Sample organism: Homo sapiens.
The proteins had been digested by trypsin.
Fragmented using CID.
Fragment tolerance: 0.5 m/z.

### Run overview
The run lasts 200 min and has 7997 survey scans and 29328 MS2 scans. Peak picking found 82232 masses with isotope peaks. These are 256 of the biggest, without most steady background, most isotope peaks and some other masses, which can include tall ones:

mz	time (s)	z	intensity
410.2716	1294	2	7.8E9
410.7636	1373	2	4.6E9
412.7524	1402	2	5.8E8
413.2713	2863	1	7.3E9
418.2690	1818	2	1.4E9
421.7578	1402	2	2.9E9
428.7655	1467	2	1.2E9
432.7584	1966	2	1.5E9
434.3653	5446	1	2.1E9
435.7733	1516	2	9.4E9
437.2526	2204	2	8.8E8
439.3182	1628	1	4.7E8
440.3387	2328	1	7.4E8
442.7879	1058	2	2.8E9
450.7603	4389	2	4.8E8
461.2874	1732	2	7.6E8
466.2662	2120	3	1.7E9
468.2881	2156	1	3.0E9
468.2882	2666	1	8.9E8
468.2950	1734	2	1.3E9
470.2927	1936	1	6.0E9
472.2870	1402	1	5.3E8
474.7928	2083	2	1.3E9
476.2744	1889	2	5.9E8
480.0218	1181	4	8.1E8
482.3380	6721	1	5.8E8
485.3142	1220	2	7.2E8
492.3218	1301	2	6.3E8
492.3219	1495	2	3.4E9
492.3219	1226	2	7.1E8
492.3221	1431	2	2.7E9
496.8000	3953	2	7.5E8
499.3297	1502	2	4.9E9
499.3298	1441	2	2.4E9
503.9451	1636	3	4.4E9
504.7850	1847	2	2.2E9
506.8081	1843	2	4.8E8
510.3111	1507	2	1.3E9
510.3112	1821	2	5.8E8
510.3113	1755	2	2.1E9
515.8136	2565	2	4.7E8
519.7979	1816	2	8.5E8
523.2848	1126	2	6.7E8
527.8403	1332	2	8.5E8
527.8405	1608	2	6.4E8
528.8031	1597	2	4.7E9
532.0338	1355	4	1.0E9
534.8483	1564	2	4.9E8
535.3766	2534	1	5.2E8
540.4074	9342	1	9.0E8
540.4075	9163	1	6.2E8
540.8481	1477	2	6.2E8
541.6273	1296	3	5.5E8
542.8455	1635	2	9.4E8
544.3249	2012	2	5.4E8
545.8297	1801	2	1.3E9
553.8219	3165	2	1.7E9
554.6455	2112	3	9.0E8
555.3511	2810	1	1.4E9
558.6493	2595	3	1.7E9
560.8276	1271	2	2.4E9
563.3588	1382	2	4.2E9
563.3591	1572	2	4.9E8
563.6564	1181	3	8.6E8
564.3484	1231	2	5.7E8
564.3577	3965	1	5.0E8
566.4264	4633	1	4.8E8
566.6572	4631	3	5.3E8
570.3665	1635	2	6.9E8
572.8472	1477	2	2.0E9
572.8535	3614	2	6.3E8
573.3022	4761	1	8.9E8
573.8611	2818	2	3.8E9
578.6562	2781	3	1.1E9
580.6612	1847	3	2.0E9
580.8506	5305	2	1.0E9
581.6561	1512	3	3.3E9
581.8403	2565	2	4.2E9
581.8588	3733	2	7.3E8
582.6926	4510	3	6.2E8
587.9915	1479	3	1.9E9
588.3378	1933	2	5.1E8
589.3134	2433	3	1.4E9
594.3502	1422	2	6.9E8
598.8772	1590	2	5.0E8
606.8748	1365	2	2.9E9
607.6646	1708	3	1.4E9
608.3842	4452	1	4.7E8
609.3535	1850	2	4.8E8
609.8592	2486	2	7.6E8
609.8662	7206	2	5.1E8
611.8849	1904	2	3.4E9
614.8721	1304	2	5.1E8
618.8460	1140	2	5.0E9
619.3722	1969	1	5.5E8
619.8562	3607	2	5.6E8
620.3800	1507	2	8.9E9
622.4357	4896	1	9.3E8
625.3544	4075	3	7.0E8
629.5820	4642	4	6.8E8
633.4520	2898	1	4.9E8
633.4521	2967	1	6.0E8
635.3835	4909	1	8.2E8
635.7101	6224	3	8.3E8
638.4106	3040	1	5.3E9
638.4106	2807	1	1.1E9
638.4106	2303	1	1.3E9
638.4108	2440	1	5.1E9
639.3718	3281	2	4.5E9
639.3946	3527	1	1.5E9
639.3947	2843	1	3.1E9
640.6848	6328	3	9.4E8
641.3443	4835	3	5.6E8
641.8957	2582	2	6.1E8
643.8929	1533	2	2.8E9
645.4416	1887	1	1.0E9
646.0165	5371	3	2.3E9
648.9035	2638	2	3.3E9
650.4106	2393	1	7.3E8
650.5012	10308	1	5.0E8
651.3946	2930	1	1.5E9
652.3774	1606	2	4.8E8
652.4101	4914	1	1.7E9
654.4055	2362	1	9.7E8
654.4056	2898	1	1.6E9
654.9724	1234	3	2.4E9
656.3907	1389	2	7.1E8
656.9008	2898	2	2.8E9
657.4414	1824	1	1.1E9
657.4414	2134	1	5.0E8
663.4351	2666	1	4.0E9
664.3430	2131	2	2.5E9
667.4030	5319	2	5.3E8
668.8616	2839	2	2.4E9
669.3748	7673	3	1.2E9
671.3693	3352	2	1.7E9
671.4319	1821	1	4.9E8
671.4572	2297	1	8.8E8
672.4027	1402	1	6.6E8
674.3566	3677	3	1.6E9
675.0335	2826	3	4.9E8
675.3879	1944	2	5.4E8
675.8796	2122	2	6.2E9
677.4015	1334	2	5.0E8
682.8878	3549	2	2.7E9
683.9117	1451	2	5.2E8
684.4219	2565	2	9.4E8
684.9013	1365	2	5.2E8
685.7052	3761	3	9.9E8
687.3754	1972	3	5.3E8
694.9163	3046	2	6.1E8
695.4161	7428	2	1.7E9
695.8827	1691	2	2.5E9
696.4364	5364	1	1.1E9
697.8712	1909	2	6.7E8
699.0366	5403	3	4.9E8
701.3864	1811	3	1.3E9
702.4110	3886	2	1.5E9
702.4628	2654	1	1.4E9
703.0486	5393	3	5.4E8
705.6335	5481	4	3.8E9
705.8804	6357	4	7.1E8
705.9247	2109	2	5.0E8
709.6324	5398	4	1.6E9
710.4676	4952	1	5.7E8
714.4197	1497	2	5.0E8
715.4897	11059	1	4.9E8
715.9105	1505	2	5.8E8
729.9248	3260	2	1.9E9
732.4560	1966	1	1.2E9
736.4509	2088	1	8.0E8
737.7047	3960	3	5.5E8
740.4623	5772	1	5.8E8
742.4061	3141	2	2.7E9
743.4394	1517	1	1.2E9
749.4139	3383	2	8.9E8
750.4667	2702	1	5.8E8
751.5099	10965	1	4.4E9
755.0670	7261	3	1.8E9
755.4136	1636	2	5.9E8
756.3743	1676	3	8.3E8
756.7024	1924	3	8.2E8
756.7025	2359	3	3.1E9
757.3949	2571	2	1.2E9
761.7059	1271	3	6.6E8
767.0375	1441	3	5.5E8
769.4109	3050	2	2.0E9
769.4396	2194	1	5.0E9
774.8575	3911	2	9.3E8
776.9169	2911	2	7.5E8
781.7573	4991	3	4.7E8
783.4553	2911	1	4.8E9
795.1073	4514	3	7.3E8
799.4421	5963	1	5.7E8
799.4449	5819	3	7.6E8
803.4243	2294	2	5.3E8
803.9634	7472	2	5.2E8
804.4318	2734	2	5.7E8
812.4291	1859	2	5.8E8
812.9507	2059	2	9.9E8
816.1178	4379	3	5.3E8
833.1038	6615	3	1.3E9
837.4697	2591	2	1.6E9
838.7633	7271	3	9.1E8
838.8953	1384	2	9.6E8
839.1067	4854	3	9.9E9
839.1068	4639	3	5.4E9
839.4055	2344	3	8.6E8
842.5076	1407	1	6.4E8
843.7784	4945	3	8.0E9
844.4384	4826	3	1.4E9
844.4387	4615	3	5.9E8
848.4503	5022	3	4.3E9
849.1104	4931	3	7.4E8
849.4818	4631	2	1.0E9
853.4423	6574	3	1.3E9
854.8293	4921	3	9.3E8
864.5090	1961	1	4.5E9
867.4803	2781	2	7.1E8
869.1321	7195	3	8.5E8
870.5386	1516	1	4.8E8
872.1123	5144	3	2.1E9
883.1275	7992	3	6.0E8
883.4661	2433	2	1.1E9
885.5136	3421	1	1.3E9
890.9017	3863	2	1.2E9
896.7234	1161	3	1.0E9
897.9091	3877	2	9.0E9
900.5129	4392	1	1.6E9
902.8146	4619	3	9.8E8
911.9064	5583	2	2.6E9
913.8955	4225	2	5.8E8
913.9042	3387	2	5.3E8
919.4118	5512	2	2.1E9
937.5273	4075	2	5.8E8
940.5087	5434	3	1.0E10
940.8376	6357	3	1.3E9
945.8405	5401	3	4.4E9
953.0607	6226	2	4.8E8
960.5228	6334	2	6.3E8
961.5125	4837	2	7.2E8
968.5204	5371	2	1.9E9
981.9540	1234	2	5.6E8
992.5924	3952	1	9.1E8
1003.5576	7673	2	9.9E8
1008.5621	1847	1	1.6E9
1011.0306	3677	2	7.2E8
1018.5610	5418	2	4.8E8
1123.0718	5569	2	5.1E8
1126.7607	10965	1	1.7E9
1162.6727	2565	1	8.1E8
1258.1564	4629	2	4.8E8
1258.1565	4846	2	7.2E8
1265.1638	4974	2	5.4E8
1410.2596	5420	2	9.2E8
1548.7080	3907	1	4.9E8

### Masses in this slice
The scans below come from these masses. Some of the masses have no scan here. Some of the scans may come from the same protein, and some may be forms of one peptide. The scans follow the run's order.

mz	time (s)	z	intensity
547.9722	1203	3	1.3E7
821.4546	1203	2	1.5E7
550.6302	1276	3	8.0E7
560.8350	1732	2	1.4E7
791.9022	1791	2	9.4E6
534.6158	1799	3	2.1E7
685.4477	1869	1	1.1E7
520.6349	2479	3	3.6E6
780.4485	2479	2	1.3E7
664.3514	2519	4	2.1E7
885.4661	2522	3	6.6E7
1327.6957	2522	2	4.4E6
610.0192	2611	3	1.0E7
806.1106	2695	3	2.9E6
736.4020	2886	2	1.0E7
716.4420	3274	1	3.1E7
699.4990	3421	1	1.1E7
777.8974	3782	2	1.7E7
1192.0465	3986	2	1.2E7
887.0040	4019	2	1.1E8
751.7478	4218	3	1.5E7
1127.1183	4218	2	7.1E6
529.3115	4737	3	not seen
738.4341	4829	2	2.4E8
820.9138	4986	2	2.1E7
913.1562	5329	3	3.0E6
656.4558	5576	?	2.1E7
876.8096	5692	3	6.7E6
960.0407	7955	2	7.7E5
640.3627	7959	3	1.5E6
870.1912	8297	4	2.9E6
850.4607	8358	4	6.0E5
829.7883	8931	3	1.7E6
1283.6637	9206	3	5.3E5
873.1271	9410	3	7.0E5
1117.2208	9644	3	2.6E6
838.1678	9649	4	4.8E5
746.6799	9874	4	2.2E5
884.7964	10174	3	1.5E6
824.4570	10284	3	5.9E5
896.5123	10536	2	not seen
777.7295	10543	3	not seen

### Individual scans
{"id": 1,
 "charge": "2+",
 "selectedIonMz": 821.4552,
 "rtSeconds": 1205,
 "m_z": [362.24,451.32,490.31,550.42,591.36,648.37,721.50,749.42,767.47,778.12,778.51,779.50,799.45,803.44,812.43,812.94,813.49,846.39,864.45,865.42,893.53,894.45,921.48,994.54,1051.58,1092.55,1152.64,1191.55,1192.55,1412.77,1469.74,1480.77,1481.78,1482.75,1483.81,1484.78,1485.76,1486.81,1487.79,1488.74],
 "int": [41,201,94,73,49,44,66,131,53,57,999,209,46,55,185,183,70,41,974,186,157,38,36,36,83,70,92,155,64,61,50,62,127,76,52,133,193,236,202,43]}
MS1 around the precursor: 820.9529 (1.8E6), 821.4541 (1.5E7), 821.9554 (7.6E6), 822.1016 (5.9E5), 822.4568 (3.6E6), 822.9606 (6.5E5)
Possible sequences:
1. [TMTpro]-GQTGTN[Deamidated]GGNVK[TMTpro], probability 0.99
Fragment annotation: b1 (362.24), y1 (451.32), b2 (490.31), y2 (550.42), b3 (591.36), b4 (648.37), y4 (721.50), b5 (749.42), y5 (778.51), y5 13C (779.50), precursor-H2O^2 (812.43), b6-H2O (846.39), b6 (864.45), b6 13C (865.42), y6 (893.53), y6 13C (894.45), b7 (921.48), y7 (994.54), y8 (1051.58), b9 (1092.55), y9 (1152.64), b10 (1191.55), b10 13C (1192.55)

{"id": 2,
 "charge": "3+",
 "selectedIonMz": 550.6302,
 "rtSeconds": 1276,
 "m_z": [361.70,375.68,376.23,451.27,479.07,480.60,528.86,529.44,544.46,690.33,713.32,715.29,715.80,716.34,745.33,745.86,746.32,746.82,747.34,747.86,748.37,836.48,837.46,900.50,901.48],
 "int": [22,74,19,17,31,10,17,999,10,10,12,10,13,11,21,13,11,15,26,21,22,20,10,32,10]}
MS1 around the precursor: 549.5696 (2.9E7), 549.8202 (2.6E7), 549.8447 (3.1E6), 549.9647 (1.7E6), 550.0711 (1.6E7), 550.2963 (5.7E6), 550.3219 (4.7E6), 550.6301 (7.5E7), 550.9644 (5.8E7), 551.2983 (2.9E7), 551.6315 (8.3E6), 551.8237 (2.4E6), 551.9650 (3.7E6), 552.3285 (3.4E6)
Possible sequences:
1. [TMTpro]-RC[Carbamidomethyl]EPIAM[Oxidation]TVPR, probability 0.60
Fragment annotation: b3^2 (375.68), y8 (900.50), y8 13C (901.48)

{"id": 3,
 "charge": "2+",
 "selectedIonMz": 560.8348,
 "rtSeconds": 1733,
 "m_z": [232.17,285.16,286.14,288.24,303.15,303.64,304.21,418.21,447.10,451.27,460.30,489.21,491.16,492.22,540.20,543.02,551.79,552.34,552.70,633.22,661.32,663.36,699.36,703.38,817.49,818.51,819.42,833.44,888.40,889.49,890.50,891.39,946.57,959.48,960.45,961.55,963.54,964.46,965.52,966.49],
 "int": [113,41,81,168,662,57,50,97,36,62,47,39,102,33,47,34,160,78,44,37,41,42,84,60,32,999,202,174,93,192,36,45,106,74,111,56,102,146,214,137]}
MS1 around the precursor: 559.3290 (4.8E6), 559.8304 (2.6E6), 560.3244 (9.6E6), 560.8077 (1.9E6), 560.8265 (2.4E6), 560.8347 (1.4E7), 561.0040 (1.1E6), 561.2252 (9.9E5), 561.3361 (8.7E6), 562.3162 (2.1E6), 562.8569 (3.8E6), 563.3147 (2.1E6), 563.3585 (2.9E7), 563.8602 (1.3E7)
Possible sequences:
1. [TMTpro]-LITADQR, probability 0.95
Fragment annotation: y2-H2O (285.16), y2-NH3 (286.14), y2 (303.15), y3 or b1 (418.21), y4 (489.21), precursor-H2O^2 (551.79), b5 (818.51), b5 13C (819.42), b6 (946.57)

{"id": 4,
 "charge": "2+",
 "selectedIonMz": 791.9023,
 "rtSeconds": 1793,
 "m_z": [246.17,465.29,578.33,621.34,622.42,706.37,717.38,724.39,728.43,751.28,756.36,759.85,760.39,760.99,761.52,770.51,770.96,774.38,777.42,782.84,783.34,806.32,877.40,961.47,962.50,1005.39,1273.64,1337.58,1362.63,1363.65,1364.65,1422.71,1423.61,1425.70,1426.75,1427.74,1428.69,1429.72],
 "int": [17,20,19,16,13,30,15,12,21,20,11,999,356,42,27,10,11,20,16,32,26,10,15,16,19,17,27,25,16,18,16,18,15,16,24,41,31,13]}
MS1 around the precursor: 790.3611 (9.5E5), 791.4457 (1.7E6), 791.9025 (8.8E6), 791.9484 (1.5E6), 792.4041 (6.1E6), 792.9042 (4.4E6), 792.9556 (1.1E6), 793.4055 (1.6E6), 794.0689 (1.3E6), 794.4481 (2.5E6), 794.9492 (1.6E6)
Possible sequences:
1. [TMTpro]-C[Carbamidomethyl]LQAGM[Oxidation]NLEAR, probability 0.99
Fragment annotation: y2 (246.17), b1 (465.29), b2 (578.33), b3 (706.37), b4-NH3 (760.39), b4 (777.42), precursor-H2O^2 (782.84), b9 (1337.58)

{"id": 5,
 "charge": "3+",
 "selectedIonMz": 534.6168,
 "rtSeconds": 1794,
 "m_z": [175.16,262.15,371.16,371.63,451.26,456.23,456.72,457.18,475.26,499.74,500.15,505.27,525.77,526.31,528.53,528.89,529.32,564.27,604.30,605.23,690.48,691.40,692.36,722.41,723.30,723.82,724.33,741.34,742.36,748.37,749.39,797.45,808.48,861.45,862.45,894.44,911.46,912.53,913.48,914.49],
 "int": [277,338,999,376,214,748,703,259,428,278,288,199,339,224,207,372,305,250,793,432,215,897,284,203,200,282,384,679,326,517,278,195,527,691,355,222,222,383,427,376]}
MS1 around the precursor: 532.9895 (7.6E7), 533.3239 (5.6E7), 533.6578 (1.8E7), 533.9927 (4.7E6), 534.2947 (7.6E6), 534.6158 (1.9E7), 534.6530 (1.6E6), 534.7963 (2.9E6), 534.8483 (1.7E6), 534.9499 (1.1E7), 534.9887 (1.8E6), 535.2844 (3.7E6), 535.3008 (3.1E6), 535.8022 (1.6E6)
Possible sequences:
1. [TMTpro]-AWEGLHENSVR, probability 0.99
Fragment annotation: y1 (175.16), y6^2 (371.16), y8^2 (456.23), y4 (475.26), b6^2 (500.15), precursor-H2O^3 (528.89), b7^2 (564.27), y5 (604.30), b3 (691.40), b3 13C (692.36), y6 (741.34), y6 13C (742.36), b4 (748.37), b4 13C (749.39), b5 (861.45), b5 13C (862.45), y8-NH3 (894.44), y8 (911.46)

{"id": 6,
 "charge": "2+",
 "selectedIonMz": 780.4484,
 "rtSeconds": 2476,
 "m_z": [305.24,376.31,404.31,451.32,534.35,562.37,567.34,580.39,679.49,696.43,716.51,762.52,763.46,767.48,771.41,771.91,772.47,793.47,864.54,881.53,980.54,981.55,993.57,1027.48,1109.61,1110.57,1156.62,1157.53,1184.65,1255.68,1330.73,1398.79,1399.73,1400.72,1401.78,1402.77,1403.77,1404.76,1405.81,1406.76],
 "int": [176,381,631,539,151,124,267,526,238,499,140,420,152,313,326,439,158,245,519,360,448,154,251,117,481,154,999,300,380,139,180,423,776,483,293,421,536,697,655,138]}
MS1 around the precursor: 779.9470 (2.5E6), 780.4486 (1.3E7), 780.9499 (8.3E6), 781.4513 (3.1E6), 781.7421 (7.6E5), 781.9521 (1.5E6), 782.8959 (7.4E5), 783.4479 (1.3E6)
Possible sequences:
1. [TMTpro]-VYEANVEK[TMTpro], probability 0.99
Fragment annotation: a1 (376.31), b1 (404.31), y1 (451.32), y2-H2O (562.37), b2 (567.34), y2 (580.39), y3 (679.49), b3 (696.43), b4 (767.48), precursor-H2O^2 (771.41), y4 (793.47), y5 (864.54), b5 (881.53), b6 (980.54), b6 13C (981.55), y6 (993.57), b7 (1109.61), b7 13C (1110.57), y7 (1156.62), y7 13C (1157.53)

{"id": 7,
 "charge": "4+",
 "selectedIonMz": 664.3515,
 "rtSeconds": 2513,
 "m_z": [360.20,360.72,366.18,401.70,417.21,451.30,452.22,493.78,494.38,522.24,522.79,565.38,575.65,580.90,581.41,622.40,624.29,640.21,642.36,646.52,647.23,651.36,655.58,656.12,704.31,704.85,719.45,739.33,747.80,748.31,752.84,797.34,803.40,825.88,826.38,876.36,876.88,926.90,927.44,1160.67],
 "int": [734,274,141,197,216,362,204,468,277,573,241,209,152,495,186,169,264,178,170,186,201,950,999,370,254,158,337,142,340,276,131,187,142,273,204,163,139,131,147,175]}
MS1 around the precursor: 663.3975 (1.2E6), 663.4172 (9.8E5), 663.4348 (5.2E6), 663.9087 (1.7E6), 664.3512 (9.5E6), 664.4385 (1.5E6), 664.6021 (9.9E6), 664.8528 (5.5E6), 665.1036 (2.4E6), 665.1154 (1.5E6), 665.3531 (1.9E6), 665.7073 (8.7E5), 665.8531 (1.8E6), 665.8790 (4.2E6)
Possible sequences:
1. [TMTpro]-GIQQATTGVSQETSENPGNK[TMTpro], probability 0.99
Fragment annotation: y4^2 (360.20), y5^2 (417.21), y1 (451.30), y2 (565.38), b9^2 (580.90), y3 (622.40), b10^2 (624.29), y10^2 (704.31), y4 (719.45), y11^2 (747.80), b12^2 (752.84), y12^2 (797.34), b13^2 (803.40), y13^2 (825.88), y14^2 (876.36), y15^2 (927.44), b9 (1160.67)

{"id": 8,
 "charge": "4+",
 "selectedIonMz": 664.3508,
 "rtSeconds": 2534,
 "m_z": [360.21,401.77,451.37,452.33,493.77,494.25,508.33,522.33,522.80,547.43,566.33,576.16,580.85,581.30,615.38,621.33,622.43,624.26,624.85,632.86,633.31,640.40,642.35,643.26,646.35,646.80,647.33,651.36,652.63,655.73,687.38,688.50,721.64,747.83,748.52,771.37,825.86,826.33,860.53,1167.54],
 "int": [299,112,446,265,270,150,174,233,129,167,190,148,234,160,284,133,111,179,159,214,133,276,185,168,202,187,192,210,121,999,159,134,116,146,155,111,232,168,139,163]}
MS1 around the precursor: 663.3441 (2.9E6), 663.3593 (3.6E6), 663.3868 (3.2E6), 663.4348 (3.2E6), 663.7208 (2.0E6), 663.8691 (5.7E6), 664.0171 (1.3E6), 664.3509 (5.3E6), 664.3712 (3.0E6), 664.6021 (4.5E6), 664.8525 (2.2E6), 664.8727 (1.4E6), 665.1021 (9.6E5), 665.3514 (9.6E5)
The same precursor as scan 7 and at about the same time. Shared peaks include that scan's b10^2, y1, y4^2, y11^2 and y13^2.
Possible sequences:
1. [TMTpro]-GIQQATTGVSQETSENPGNK[TMTpro], probability 0.90
Fragment annotation: y4^2 (360.21), y1 (451.37), y2-H2O (547.43), b10-H2O^2 (615.38), b10^2 (624.26), y9^2 (640.40), y11^2 (747.83), y13^2 (825.86)

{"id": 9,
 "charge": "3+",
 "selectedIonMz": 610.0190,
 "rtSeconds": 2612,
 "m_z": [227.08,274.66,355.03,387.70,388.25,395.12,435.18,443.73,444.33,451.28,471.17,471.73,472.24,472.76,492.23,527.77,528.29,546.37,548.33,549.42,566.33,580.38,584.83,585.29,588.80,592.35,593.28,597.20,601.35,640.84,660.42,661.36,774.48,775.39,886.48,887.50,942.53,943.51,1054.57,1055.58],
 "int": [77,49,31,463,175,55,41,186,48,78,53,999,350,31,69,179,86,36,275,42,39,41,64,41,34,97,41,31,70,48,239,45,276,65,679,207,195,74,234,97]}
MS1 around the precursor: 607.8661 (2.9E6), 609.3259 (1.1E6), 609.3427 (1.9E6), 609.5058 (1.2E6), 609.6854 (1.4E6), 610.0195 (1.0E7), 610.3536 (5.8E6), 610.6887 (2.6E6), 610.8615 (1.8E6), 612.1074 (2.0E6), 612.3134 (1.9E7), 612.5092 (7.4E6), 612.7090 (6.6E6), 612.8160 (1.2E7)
Possible sequences:
1. [TMTpro]-GLANPEPAPEPK[TMTpro], probability 0.99
Fragment annotation: y2^2 (274.66), y4^2 (387.70), b6^2 (443.73), y1 (451.28), y6^2 (471.73), b7^2 (492.23), b3-H2O or b8^2 (528.29), b3 (546.37), y2 (548.33), y2 13C (549.42), y8^2 (584.83), b10^2 (640.84), b4 (660.42), b4 13C (661.36), y4 (774.48), y4 13C (775.39), b6 (886.48), b6 13C (887.50), y6 (942.53), y6 13C (943.51), b8 (1054.57), b8 13C (1055.58)

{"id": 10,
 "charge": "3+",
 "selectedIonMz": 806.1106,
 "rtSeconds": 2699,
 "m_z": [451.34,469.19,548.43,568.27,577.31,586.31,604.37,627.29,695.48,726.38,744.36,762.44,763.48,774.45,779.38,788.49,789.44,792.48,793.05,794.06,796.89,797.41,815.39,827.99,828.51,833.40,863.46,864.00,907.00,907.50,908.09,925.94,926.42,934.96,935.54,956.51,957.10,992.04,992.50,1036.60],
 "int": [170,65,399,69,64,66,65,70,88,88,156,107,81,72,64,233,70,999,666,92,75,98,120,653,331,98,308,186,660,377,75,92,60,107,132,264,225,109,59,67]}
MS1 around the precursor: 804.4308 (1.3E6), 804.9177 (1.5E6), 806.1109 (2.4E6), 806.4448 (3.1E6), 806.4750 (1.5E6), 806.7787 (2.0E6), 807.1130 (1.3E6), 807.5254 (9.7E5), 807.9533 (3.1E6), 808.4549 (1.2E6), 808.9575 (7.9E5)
Possible sequences:
1. SSASTAVSAAPTEK[TMTpro]EFPK[TMTpro], probability 0.99
Fragment annotation: y1 (451.34), y2 (548.43), b7-H2O (586.31), b7 (604.37), y3 (695.48), b9 (762.44), y8^2 (792.48), b14^2 (797.41), b10-H2O (815.39), y9^2 (827.99), b10 (833.40), y10^2 (863.46), y11^2 (907.00), b16-H2O^2 (925.94), b16^2 (934.96), y12^2 (956.51), y13^2 (992.04)

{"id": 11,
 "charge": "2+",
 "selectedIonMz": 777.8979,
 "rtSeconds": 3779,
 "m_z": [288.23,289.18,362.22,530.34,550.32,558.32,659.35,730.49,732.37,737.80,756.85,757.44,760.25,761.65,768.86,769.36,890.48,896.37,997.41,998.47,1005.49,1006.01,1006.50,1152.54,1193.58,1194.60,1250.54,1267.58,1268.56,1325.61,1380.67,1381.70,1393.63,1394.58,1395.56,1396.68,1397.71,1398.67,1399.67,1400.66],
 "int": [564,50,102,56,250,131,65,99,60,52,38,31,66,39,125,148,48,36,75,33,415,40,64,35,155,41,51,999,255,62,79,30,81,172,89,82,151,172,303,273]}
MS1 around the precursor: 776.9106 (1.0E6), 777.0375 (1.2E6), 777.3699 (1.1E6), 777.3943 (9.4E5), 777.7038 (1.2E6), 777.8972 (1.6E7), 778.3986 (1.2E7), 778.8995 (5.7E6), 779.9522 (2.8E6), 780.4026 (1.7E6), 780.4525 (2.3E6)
Possible sequences:
1. [TMTpro]-GPVTAC[Carbamidomethyl]DFDLR, probability 0.99
Fragment annotation: y2 (288.23), b1 (362.22), a3 (530.34), y4 (550.32), b3 (558.32), b4 (659.35), b5 (730.49), precursor-H2O^2 (768.86), b6 (890.48), y7 (896.37), y8 (997.41), y8 13C (998.47), b7 (1005.49), b8 (1152.54), y10 (1193.58), y10 13C (1194.60), b9-NH3 (1250.54), b9 (1267.58), b9 13C (1268.56), b10 (1380.67), b10 13C (1381.70)

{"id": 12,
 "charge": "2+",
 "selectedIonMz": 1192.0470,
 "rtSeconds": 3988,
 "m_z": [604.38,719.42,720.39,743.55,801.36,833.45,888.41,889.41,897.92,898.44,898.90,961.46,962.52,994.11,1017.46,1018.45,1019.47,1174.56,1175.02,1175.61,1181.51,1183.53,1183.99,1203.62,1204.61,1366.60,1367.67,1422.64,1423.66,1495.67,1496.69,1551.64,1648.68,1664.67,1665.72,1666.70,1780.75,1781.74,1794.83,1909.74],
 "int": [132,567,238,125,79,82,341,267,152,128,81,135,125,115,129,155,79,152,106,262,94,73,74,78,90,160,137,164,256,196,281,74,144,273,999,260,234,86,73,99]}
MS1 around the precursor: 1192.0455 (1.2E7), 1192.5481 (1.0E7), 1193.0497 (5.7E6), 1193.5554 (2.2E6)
Possible sequences:
1. [TMTpro]-GLEDNQGGQYESWNYYR, probability 0.99
Fragment annotation: b3 (604.38), b4 (719.42), b4 13C (720.39), y5 (801.36), b5 (833.45), y6 (888.41), b6 (961.46), y7 (1017.46), b7 (1018.45), b7 13C (1019.47), a9 (1175.61), precursor-NH3^2 (1183.99), b9 (1203.62), b10 (1366.60), b10 13C (1367.67), y11 (1422.64), b11 (1495.67), y13 (1664.67)

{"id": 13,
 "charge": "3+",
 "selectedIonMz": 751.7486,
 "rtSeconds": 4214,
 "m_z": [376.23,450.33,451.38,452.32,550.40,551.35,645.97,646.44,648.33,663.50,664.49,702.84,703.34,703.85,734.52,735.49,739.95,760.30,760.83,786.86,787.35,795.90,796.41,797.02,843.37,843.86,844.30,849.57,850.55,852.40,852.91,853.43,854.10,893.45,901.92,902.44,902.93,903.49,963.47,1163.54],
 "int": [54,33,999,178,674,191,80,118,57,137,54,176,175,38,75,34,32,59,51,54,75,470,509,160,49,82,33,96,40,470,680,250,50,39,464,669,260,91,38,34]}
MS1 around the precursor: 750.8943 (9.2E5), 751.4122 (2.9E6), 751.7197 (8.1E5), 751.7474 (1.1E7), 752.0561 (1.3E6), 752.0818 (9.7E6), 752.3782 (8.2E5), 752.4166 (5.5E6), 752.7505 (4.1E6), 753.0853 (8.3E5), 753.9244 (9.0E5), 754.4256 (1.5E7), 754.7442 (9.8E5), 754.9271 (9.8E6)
Possible sequences:
1. [TMTpro]-AGSGAGGGGSAEQLDALVK[TMTpro], probability 0.99
Fragment annotation: b1 (376.23), y1 (451.38), y1 13C (452.32), y2 (550.40), y2 13C (551.35), y9^2 (645.97), b5 (648.33), y3 (663.50), y3 13C (664.49), b14^2 (702.84), y4 (734.52), y4 13C (735.49), b15^2 (760.30), b16-H2O^2 (786.86), b16^2 (795.90), b17-H2O^2 (843.37), y5 (849.57), y5 13C (850.55), b17^2 (852.91), b18^2 (902.44), b10 (963.47), b12 (1163.54)

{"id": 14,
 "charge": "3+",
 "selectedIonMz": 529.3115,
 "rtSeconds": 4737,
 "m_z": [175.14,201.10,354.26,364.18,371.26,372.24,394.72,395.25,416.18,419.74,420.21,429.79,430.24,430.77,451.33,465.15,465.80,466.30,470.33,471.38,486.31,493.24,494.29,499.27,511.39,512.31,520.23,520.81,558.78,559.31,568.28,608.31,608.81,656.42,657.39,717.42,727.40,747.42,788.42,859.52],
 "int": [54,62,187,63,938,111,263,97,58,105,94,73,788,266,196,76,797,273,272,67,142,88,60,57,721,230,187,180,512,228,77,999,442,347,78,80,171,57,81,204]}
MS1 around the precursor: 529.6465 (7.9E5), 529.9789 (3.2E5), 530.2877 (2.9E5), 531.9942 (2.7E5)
Possible sequences:
1. [TMTpro]-ILADAAAEGVPVR, probability 0.98
Fragment annotation: y1 (175.14), y3-NH3 (354.26), y7^2 (364.18), y3 (371.26), y3 13C (372.24), b5^2 (394.72), b6^2 (430.24), b7^2 (465.80), y4 (470.33), y4 13C (471.38), y10^2 (493.24), b9^2 (558.78), b10^2 (608.31), y6 (656.42), y6 13C (657.39), b4 (717.42), y7 (727.40), b5 (788.42), b6 (859.52)

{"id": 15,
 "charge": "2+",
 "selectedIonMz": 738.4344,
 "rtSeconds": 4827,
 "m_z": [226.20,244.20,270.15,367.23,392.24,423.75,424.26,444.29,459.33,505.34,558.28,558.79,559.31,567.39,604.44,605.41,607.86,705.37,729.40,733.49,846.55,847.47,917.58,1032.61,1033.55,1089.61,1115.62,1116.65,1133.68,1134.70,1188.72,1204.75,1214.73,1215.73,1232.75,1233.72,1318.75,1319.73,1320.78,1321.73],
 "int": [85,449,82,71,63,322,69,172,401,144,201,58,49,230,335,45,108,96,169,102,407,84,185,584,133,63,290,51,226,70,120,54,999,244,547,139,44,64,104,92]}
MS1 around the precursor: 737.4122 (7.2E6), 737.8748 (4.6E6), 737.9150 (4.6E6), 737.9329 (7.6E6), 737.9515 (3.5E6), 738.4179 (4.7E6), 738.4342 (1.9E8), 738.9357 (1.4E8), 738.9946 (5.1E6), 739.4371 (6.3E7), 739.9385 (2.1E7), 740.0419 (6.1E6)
Possible sequences:
1. [TMTpro]-SINQGLDRLR, probability 0.90
Fragment annotation: y2-H2O (270.15), b1 (392.24), y3 (444.29), b2 (505.34), y4 (559.31), b6 (917.58), b7 (1032.61), b7 13C (1033.55), b8 (1188.72)

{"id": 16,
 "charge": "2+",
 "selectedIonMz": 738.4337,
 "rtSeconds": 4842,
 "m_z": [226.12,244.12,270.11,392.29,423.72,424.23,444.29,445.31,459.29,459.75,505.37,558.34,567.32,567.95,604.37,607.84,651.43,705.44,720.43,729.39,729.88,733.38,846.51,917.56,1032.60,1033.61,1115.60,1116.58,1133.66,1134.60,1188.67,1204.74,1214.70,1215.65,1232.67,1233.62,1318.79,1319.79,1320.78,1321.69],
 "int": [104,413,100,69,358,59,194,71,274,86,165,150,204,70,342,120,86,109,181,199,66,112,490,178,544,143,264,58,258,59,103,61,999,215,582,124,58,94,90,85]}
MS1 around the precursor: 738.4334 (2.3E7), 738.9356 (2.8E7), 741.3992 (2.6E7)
The same precursor as scan 15 and at about the same time. The peaks in common include scan 15's b1, b2, b6, b7, b8 and y3.
Possible sequences:
1. [TMTpro]-SINQGLDRLR, probability 0.99
Fragment annotation: y2-H2O (270.11), b1 (392.29), y3 (444.29), y3 13C (445.31), b2 (505.37), b9^2 (651.43), b6 (917.56), b7 (1032.60), b7 13C (1033.61), b8 (1188.67)

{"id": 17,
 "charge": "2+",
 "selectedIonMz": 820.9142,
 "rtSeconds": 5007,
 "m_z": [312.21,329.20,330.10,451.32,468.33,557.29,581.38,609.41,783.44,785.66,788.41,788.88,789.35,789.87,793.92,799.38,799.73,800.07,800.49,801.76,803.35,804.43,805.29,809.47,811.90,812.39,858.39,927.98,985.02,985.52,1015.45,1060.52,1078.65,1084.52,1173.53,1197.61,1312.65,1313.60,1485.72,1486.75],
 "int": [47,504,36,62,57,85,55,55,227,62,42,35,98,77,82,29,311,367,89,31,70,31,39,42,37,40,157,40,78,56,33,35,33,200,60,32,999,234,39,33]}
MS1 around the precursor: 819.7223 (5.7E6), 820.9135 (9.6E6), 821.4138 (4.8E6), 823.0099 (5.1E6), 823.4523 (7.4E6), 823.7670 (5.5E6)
Possible sequences:
1. [TMTpro]-YISDWDLDPGR, probability 0.99
Fragment annotation: y3-NH3 (312.21), y3 (329.20), b1 (468.33), y5 (557.29), b2 (581.38), b4 (783.44), precursor-H2O^2 (811.90), y7 (858.39), y9 (1060.52), b6 (1084.52), y10 (1173.53), b7 (1197.61), b8 (1312.65), b8 13C (1313.60)

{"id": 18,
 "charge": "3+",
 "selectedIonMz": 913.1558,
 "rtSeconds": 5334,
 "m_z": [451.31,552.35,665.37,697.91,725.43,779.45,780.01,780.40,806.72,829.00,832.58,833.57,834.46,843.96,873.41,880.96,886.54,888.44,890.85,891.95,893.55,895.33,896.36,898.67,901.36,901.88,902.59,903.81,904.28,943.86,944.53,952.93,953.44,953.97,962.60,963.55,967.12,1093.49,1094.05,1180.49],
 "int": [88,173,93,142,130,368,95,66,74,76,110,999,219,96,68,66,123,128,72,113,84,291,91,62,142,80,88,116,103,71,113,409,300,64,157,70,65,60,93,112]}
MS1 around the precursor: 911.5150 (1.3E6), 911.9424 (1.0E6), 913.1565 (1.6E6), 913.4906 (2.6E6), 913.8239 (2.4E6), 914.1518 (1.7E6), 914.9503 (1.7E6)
Possible sequences:
1. FGDLDEQEFVYK[TMTpro]EPAITK[TMTpro], probability 0.99
Fragment annotation: y1 (451.31), y2 (552.35), y3 (665.37), y7^2 (697.91), y8^2 (779.45), y9^2 (829.00), y5 (833.57), y5 13C (834.46), b12^2 (888.44), y10-H2O^2 (893.55), b13-H2O^2 (943.86), b13^2 (952.93), y6 (962.60), y6 13C (963.55), y11^2 (967.12), b16^2 (1094.05), b10 (1180.49)

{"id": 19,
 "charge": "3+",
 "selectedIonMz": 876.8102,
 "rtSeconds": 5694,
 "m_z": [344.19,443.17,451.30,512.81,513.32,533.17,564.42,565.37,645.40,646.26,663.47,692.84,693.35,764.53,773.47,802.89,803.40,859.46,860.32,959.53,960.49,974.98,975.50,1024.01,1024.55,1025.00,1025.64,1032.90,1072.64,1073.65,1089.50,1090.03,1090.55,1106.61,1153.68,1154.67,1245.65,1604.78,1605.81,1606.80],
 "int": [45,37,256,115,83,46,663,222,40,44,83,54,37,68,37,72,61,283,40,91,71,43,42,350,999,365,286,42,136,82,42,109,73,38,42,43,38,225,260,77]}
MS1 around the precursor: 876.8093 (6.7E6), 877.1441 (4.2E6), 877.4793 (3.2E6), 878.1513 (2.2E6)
Possible sequences:
1. [TMTpro]-VLQQGEIGDC[Carbamidomethyl]AEPYTVIK[TMTpro], probability 0.99
Fragment annotation: y1 (451.30), y6^2 (512.81), y2 (564.42), y2 13C (565.37), b3 (645.40), y3 (663.47), y9^2 (692.84), y4 (764.53), b4 (773.47), b12^2 (802.89), b6 (959.53), b6 13C (960.49), b16-H2O^2 (1024.01), y6 (1024.55), b16^2 (1032.90), b7 (1072.64), b7 13C (1073.65), b17^2 (1090.03), y7 (1153.68), b12 (1604.78), b12 13C (1605.81)

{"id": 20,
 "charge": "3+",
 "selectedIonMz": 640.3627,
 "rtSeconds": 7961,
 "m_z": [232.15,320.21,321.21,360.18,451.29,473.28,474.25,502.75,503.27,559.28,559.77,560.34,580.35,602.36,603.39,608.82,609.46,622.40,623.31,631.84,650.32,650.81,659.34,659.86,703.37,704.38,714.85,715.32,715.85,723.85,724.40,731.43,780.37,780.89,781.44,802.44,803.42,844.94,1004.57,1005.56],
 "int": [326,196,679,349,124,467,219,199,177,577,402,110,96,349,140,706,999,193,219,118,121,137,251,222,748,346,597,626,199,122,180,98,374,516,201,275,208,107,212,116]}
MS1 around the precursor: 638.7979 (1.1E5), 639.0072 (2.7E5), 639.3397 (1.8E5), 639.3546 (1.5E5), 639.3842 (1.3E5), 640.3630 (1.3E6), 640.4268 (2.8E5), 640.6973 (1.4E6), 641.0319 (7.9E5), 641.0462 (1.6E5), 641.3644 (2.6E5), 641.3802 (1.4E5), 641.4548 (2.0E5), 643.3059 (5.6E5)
Possible sequences:
1. [TMTpro]-LLAESADLVTELQGR, probability 0.99
Fragment annotation: y2 (232.15), y3 (360.18), y4 (473.28), b7^2 (502.75), b8^2 (559.28), y5 (602.36), y5 13C (603.39), b9^2 (608.82), y12-H2O^2 or b10-H2O^2 (650.32), y12^2 or b10^2 (659.34), y6 (703.37), y6 13C (704.38), b11-H2O^2 (714.85), b11^2 (724.40), b4 (731.43), b12^2 (780.89), y7 (802.44), b13^2 (844.94), b7 (1004.57), b7 13C (1005.56)

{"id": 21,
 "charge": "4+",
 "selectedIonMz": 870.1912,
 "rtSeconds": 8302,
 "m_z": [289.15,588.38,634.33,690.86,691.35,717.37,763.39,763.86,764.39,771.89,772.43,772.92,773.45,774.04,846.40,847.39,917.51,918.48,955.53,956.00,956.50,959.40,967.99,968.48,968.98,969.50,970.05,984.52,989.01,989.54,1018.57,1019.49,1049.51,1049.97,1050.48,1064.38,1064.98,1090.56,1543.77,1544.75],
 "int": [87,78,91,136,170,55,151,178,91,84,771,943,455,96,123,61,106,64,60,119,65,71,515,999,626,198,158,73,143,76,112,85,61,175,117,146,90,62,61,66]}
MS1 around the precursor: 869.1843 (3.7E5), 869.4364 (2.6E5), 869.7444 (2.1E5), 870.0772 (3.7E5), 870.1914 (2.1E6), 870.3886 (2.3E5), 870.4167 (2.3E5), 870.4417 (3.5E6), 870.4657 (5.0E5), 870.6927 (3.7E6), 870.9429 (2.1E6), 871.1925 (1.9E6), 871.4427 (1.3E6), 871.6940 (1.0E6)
Possible sequences:
1. K[TMTpro]SDLFQEDLYPPTAGPDPALTAEEWLGGR, probability 0.70
2. [TMTpro]-KSDLFQEDLYPPTAGPDPALTAEEWLGGR, probability 0.20
Same sequence; the site is what is uncertain.
Fragment annotation, assuming the first: y3 (289.15), y5 (588.38), b8^2 (634.33), b9^2 (691.35), y6 (717.37), b10^2 (772.43), y7 (846.40), y7 13C (847.39), y8 (917.51), y8 13C (918.48), b14^2 (955.53), y19^2 (968.48), y9 (1018.57), y9 13C (1019.49), y20^2 (1049.97), b10 (1543.77), b10 13C (1544.75)

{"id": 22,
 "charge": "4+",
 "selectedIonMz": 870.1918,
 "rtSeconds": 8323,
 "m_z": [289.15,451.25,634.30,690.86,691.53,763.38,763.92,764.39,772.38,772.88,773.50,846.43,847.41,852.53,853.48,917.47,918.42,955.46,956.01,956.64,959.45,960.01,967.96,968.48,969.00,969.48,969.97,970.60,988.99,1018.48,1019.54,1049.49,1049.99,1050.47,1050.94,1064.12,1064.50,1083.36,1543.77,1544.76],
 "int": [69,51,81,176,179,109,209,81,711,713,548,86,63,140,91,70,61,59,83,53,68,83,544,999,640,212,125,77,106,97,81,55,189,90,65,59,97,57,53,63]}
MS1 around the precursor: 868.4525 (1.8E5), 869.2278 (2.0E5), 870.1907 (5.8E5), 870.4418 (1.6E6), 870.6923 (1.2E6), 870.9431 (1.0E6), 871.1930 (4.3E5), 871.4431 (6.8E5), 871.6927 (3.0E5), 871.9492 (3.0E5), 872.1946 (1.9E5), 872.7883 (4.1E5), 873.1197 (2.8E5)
Possible sequences:
1. K[TMTpro]SDLFQEDLYPPTAGPDPALTAEEWLGGR, probability 0.75
2. [TMTpro]-KSDLFQEDLYPPTAGPDPALTAEEWLGGR, probability 0.15
Same sequence; the site is what is uncertain.
Fragment annotation, assuming the first: y3 (289.15), b8^2 (634.30), b9^2 (690.86), b10-H2O^2 (763.38), b10^2 (772.88), y7 (846.43), y8 (917.47), b14^2 (955.46), y19^2 (968.48), y9 (1018.48), y20^2 (1049.99), b10 (1543.77), b10 13C (1544.76)

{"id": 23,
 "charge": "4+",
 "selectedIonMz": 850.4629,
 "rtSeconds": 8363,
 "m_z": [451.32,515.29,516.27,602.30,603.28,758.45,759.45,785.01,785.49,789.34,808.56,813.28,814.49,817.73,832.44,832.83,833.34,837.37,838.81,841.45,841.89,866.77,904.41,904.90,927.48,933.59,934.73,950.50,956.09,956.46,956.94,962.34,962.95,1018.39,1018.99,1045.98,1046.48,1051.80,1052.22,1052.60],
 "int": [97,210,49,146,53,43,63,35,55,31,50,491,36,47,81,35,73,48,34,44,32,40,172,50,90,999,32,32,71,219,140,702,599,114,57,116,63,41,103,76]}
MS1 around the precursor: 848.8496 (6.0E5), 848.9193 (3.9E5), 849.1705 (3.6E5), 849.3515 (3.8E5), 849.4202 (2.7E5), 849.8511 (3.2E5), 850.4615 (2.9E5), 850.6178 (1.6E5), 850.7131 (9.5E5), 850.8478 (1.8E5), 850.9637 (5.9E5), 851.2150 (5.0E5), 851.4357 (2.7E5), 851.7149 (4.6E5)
Possible sequences: no confident match

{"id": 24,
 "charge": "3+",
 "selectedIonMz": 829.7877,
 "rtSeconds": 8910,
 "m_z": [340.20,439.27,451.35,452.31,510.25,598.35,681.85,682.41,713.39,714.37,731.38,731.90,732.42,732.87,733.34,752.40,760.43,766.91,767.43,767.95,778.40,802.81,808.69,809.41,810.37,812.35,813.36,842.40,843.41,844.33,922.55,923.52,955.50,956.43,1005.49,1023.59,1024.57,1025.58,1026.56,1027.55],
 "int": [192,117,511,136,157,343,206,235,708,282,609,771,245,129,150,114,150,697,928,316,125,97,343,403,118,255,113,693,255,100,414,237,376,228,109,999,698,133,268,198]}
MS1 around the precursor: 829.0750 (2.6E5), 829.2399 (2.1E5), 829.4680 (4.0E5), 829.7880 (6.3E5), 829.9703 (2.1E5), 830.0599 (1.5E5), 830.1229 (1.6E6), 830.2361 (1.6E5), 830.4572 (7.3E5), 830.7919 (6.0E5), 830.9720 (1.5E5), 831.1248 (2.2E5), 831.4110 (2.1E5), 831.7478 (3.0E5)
Possible sequences:
1. [TMTpro]-EEFVLTPIEVAIEDM[Oxidation]K[TMTpro], probability 0.99
Fragment annotation: y1 (451.35), y1 13C (452.31), y2 (598.35), b9^2 (681.85), y3 (713.39), y3 13C (714.37), b10^2 (731.90), b11^2 (767.43), b4 (809.41), b4 13C (810.37), y4 (842.40), y4 13C (843.41), b5 (922.55), b5 13C (923.52), y5 (955.50), y5 13C (956.43), b6-H2O (1005.49), b6 (1023.59), b6 13C (1024.57), y6 (1026.56)

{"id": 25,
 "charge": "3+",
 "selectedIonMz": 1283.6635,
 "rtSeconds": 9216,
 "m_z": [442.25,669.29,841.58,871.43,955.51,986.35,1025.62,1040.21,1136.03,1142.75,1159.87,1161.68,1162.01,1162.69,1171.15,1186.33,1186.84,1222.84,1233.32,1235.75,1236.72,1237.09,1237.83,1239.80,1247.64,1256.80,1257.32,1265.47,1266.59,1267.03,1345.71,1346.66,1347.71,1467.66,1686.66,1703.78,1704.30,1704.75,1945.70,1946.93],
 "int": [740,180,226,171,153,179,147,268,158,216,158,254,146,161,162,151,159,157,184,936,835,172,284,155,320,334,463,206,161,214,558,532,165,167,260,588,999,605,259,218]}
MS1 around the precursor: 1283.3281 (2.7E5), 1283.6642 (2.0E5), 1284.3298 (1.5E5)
Possible sequences:
1. [TMTpro]-AVENTVQEAVGQDEAVYM[Oxidation]EEVPLALTAQVPGLR with an M+2 precursor, probability 0.80
2. [TMTpro]-AVEN[Deamidated]TVQEAVGQDEAVYM[Oxidation]EEVPLALTAQVPGLR with an M+1 precursor, probability 0.05
A deamidated peptide is hard to tell from a heavier isotope of the unmodified one.
Fragment annotation, assuming the first: y4 (442.25), y6 (669.29), y8 (841.58), y10 (1025.62), y12 (1235.75), y12 13C (1236.72), b20^2 (1257.32), b10 (1345.71), b10 13C (1346.66), y31^2 (1686.66), b29^2 (1703.78)

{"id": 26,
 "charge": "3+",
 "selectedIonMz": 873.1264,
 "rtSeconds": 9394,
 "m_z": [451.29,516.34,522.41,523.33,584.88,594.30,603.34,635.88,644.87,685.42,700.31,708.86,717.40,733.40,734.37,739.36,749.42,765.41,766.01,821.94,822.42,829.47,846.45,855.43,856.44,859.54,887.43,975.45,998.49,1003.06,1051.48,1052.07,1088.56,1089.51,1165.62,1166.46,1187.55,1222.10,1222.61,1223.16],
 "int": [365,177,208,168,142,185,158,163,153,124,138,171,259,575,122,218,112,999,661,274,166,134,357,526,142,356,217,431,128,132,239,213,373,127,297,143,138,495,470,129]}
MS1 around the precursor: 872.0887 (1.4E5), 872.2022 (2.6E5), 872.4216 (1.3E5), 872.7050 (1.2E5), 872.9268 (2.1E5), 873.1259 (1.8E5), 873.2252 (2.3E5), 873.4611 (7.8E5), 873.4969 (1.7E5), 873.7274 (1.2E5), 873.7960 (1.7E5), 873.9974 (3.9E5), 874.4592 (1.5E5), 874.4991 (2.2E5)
Possible sequences:
1. [TMTpro]-AM[Oxidation]PLPEEVTQILEENSDLIR, probability 0.99
Fragment annotation: y4 (516.34), y5 (603.34), b9^2 (644.87), b10^2 (708.86), y6 (717.40), b4 (733.40), b4 13C (734.37), y13^2 or b11^2 (765.41), b12^2 (821.94), y7 (846.45), y8 (975.45), b16^2 (1051.48), y9 or b7 (1088.56), b18^2 (1165.62), b8 (1187.55), b19^2 (1222.10)

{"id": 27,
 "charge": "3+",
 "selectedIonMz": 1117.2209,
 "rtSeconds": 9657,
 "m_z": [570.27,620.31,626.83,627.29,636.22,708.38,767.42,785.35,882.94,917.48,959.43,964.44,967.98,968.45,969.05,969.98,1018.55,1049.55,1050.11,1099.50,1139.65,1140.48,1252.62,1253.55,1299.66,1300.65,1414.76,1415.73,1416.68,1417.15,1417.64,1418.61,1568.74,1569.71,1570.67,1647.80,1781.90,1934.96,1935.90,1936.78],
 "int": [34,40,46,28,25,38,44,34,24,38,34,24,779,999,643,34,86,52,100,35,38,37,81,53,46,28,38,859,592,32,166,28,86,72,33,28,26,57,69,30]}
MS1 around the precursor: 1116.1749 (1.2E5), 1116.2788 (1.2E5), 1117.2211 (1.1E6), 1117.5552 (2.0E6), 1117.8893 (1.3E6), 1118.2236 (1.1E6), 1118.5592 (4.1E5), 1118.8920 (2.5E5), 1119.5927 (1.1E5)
Possible sequences:
1. [TMTpro]-SDLFQEDLYPPTAGPDPALTAEEWLGGR, probability 0.90
Fragment annotation: b3 (620.31), b8^2 (626.83), b4 (767.42), y15^2 (785.35), y8 (917.48), y19^2 (967.98), y9 (1018.55), y20^2 (1049.55), b7 (1139.65), b8 (1252.62), b8 13C (1253.55), y12 (1299.66), y12 13C (1300.65), y13 (1414.76), b9 (1415.73), b9 13C (1416.68), y15 (1568.74), y15 13C (1569.71), b13 (1781.90), y19 (1934.96)

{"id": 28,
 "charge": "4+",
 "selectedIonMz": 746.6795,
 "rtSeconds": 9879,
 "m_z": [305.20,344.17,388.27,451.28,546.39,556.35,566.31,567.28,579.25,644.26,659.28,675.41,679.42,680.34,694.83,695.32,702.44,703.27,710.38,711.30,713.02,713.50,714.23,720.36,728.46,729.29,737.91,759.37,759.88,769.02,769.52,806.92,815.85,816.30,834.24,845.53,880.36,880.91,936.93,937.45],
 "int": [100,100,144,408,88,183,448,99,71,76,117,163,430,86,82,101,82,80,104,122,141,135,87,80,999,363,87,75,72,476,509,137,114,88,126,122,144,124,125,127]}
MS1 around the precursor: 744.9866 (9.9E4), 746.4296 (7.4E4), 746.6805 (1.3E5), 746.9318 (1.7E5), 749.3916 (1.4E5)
Possible sequences:
1. [TMTpro]-AALEEVEGDVAELELK[TMTpro]LDK[TMTpro], probability 0.90
Fragment annotation: y1 (451.28), y4^2 or y9^3 (556.35), y2 (566.31), y2 13C (567.28), b10^2 (659.28), y3 (679.42), y3 13C (680.34), b11^2 (695.32), b12^2 (759.37), b13-H2O^2 (806.92), b13^2 (815.85), y9^2 (834.24), b14^2 (880.36), b15^2 (937.45)

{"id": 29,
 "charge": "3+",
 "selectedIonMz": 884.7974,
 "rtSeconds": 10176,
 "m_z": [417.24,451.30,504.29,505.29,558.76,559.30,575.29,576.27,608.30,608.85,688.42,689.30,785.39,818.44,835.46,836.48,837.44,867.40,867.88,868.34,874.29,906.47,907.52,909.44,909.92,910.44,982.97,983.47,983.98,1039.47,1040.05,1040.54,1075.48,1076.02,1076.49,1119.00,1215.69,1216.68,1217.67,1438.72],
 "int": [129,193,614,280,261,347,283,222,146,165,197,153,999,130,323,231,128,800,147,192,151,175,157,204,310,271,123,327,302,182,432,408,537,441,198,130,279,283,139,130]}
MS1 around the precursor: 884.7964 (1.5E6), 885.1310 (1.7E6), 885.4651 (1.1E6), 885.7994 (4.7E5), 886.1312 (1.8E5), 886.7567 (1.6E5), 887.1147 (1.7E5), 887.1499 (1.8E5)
Possible sequences:
1. [TMTpro]-NSAQIANLVSEDEAAFLASLER, probability 0.90
Fragment annotation: y3 (417.24), y4 (504.29), y4 13C (505.29), b3-H2O (559.30), y5 (575.29), y6 (688.42), b5 (818.44), y7 (835.46), b14^2 (874.29), y8 (906.47), b15^2 (909.92), b16^2 (983.47), b17^2 (1039.47), b18^2 (1075.48), b19^2 (1119.00), b9 (1215.69)

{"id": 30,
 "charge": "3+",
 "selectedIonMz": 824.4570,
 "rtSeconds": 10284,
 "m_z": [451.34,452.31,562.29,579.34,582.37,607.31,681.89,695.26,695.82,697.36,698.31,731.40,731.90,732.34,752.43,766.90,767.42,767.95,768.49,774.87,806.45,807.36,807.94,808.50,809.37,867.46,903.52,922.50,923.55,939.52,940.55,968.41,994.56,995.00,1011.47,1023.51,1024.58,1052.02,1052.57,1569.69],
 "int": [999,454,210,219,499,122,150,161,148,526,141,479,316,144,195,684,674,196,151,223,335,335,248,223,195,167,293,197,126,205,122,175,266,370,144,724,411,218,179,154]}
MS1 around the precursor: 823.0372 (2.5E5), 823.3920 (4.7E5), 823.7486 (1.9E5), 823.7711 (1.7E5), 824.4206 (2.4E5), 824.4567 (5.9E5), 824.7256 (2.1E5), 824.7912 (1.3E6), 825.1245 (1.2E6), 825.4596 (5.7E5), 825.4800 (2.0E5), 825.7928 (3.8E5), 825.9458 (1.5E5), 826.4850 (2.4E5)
Against scan 24, this peptide measures about 15.99 Da lighter. The peaks in common include that scan's b5, b6, b9^2, b10^2 and y1. Shifted by that mass: scan 24's y2 to 582.37, y3 to 697.36, y5 to 939.52.
Possible sequences:
1. [TMTpro]-EEFVLTPIEVAIEDMK[TMTpro], probability 0.90
Fragment annotation: y1 (451.34), y2 (582.37), b9^2 (681.89), y3 (697.36), y3 13C (698.31), b10^2 (731.40), b11^2 (766.90), b5 (922.50), b5 13C (923.55), y5 (939.52), y5 13C (940.55), b15^2 (1011.47), b6 (1023.51), b6 13C (1024.58)

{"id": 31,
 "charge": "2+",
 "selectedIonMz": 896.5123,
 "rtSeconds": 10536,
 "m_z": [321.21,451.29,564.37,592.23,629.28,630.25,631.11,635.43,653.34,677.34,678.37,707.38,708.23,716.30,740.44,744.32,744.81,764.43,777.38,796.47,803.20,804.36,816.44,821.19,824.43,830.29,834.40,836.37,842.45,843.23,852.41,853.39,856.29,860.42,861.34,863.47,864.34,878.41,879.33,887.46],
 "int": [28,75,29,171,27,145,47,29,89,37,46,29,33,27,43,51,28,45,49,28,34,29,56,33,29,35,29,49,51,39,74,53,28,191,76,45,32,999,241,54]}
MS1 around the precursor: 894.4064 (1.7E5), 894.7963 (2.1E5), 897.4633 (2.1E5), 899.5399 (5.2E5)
Possible sequences:
1. [TMTpro]-ATSAEHVNGGLK[TMTpro], probability 0.70
Fragment annotation: y1 (451.29), b4 (635.43), y4 (678.37), b5 (764.43)

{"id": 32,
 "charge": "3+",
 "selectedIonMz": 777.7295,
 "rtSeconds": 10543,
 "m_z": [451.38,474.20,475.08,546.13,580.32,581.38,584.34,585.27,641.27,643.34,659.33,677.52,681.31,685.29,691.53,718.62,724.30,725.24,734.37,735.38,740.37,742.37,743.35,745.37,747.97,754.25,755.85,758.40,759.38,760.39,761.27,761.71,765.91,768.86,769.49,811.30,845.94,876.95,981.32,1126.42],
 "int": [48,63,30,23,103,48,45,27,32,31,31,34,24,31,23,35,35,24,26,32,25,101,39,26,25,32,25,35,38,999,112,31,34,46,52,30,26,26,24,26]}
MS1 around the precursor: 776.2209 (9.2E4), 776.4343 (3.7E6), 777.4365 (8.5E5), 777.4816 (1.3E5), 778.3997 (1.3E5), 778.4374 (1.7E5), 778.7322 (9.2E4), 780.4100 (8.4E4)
Possible sequences: no reliable match

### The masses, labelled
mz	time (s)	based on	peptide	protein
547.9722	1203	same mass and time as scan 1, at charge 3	[TMTpro]-GQTGTN[Deamidated]GGNVK[TMTpro]	NR3C1
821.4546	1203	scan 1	[TMTpro]-GQTGTN[Deamidated]GGNVK[TMTpro]	NR3C1
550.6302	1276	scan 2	[TMTpro]-RC[Carbamidomethyl]EPIAM[Oxidation]TVPR (uncertain)	CORO1A, if the peptide is right
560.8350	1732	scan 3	[TMTpro]-LITADQR	DOCK8
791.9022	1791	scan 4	[TMTpro]-C[Carbamidomethyl]LQAGM[Oxidation]NLEAR	NR3C1
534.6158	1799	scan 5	[TMTpro]-AWEGLHENSVR	AICDA
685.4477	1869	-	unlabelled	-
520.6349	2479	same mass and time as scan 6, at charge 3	[TMTpro]-VYEANVEK[TMTpro]	ACAP2
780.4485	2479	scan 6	[TMTpro]-VYEANVEK[TMTpro]	ACAP2
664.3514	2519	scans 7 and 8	[TMTpro]-GIQQATTGVSQETSENPGNK[TMTpro]	NR3C1
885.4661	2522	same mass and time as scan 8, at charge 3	[TMTpro]-GIQQATTGVSQETSENPGNK[TMTpro]	NR3C1
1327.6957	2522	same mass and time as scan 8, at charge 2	[TMTpro]-GIQQATTGVSQETSENPGNK[TMTpro]	NR3C1
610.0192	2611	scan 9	[TMTpro]-GLANPEPAPEPK[TMTpro]	SEC16A
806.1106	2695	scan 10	SSASTAVSAAPTEK[TMTpro]EFPK[TMTpro]	NR3C1
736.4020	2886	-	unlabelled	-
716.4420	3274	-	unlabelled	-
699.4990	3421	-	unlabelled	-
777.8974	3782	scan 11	[TMTpro]-GPVTAC[Carbamidomethyl]DFDLR	DOCK8
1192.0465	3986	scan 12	[TMTpro]-GLEDNQGGQYESWNYYR	DNAJC10
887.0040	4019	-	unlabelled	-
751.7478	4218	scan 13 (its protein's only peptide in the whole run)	[TMTpro]-AGSGAGGGGSAEQLDALVK[TMTpro]	GLRX5 (rests on one peptide)
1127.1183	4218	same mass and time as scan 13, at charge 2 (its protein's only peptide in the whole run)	[TMTpro]-AGSGAGGGGSAEQLDALVK[TMTpro]	GLRX5 (rests on one peptide)
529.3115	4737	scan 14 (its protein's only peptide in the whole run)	[TMTpro]-ILADAAAEGVPVR	YIF1B (rests on one peptide)
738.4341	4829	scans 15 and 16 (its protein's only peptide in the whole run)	[TMTpro]-SINQGLDRLR	LRPAP1 (rests on one peptide)
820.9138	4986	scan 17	[TMTpro]-YISDWDLDPGR	AICDA
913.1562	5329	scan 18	FGDLDEQEFVYK[TMTpro]EPAITK[TMTpro]	DOCK8 (or a close relative)
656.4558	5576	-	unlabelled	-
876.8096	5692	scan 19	[TMTpro]-VLQQGEIGDC[Carbamidomethyl]AEPYTVIK[TMTpro]	DOCK8
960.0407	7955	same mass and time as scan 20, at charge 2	[TMTpro]-LLAESADLVTELQGR	SIRT7
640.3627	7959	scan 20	[TMTpro]-LLAESADLVTELQGR	SIRT7
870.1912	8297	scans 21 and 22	K[TMTpro]SDLFQEDLYPPTAGPDPALTAEEWLGGR (site uncertain)	CORO1A
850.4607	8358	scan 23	unlabelled	-
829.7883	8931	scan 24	[TMTpro]-EEFVLTPIEVAIEDM[Oxidation]K[TMTpro]	DOCK8
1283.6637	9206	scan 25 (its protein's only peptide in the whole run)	[TMTpro]-AVENTVQEAVGQDEAVYM[Oxidation]EEVPLALTAQVPGLR with an M+2 precursor (uncertain)	AARS2 (rests on one peptide)
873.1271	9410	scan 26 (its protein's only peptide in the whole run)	[TMTpro]-AM[Oxidation]PLPEEVTQILEENSDLIR	EFL1 (rests on one peptide)
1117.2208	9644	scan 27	[TMTpro]-SDLFQEDLYPPTAGPDPALTAEEWLGGR	CORO1A
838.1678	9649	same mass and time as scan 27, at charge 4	[TMTpro]-SDLFQEDLYPPTAGPDPALTAEEWLGGR	CORO1A
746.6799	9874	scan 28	[TMTpro]-AALEEVEGDVAELELK[TMTpro]LDK[TMTpro]	ACAP2
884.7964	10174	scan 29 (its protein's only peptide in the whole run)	[TMTpro]-NSAQIANLVSEDEAAFLASLER	AARS2 (rests on one peptide)
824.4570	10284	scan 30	[TMTpro]-EEFVLTPIEVAIEDMK[TMTpro]	DOCK8
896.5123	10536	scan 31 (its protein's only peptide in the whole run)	[TMTpro]-ATSAEHVNGGLK[TMTpro] (uncertain)	MED13, if the peptide is right (rests on one peptide)
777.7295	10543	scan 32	unlabelled	-

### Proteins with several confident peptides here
- Scans 1, 4, 7, 8 and 10: 4 peptides of Glucocorticoid receptor (NR3C1, P04150). These scans cover residues 141-158, 172-182, 481-491 and 499-518 of its 777 residues.
- Scans 3, 11, 18, 19, 24 and 30: 5 peptides of Dedicator of cytokinesis protein 8 (DOCK8, Q8NF50). These scans cover residues 192-202, 352-369, 1804-1821, 1938-1953 and 2034-2040 of its 2099 residues. 1 of the peptides could also come from a close relative.
- Scans 5 and 17: 2 peptides of Single-stranded DNA cytosine deaminase (AICDA, Q9GZX7). These scans cover residues 64-74 and 161-171 of its 198 residues.
- Scans 6 and 28: 2 peptides of Arf-GAP with coiled-coil, ANK repeat and PH domain-containing protein 2 (ACAP2, Q15057). These scans cover residues 19-37 and 478-485 of its 778 residues.
- Scans 21, 22 and 27: 2 peptides of Coronin-1A (CORO1A, P31146). These scans cover residues 355-383 of its 461 residues. Scan 2 may belong here too.
- Scans 25 and 29: 2 peptides of Alanine--tRNA ligase, mitochondrial (AARS2, Q5JTZ9). These scans cover residues 393-414 and 679-711 of its 985 residues.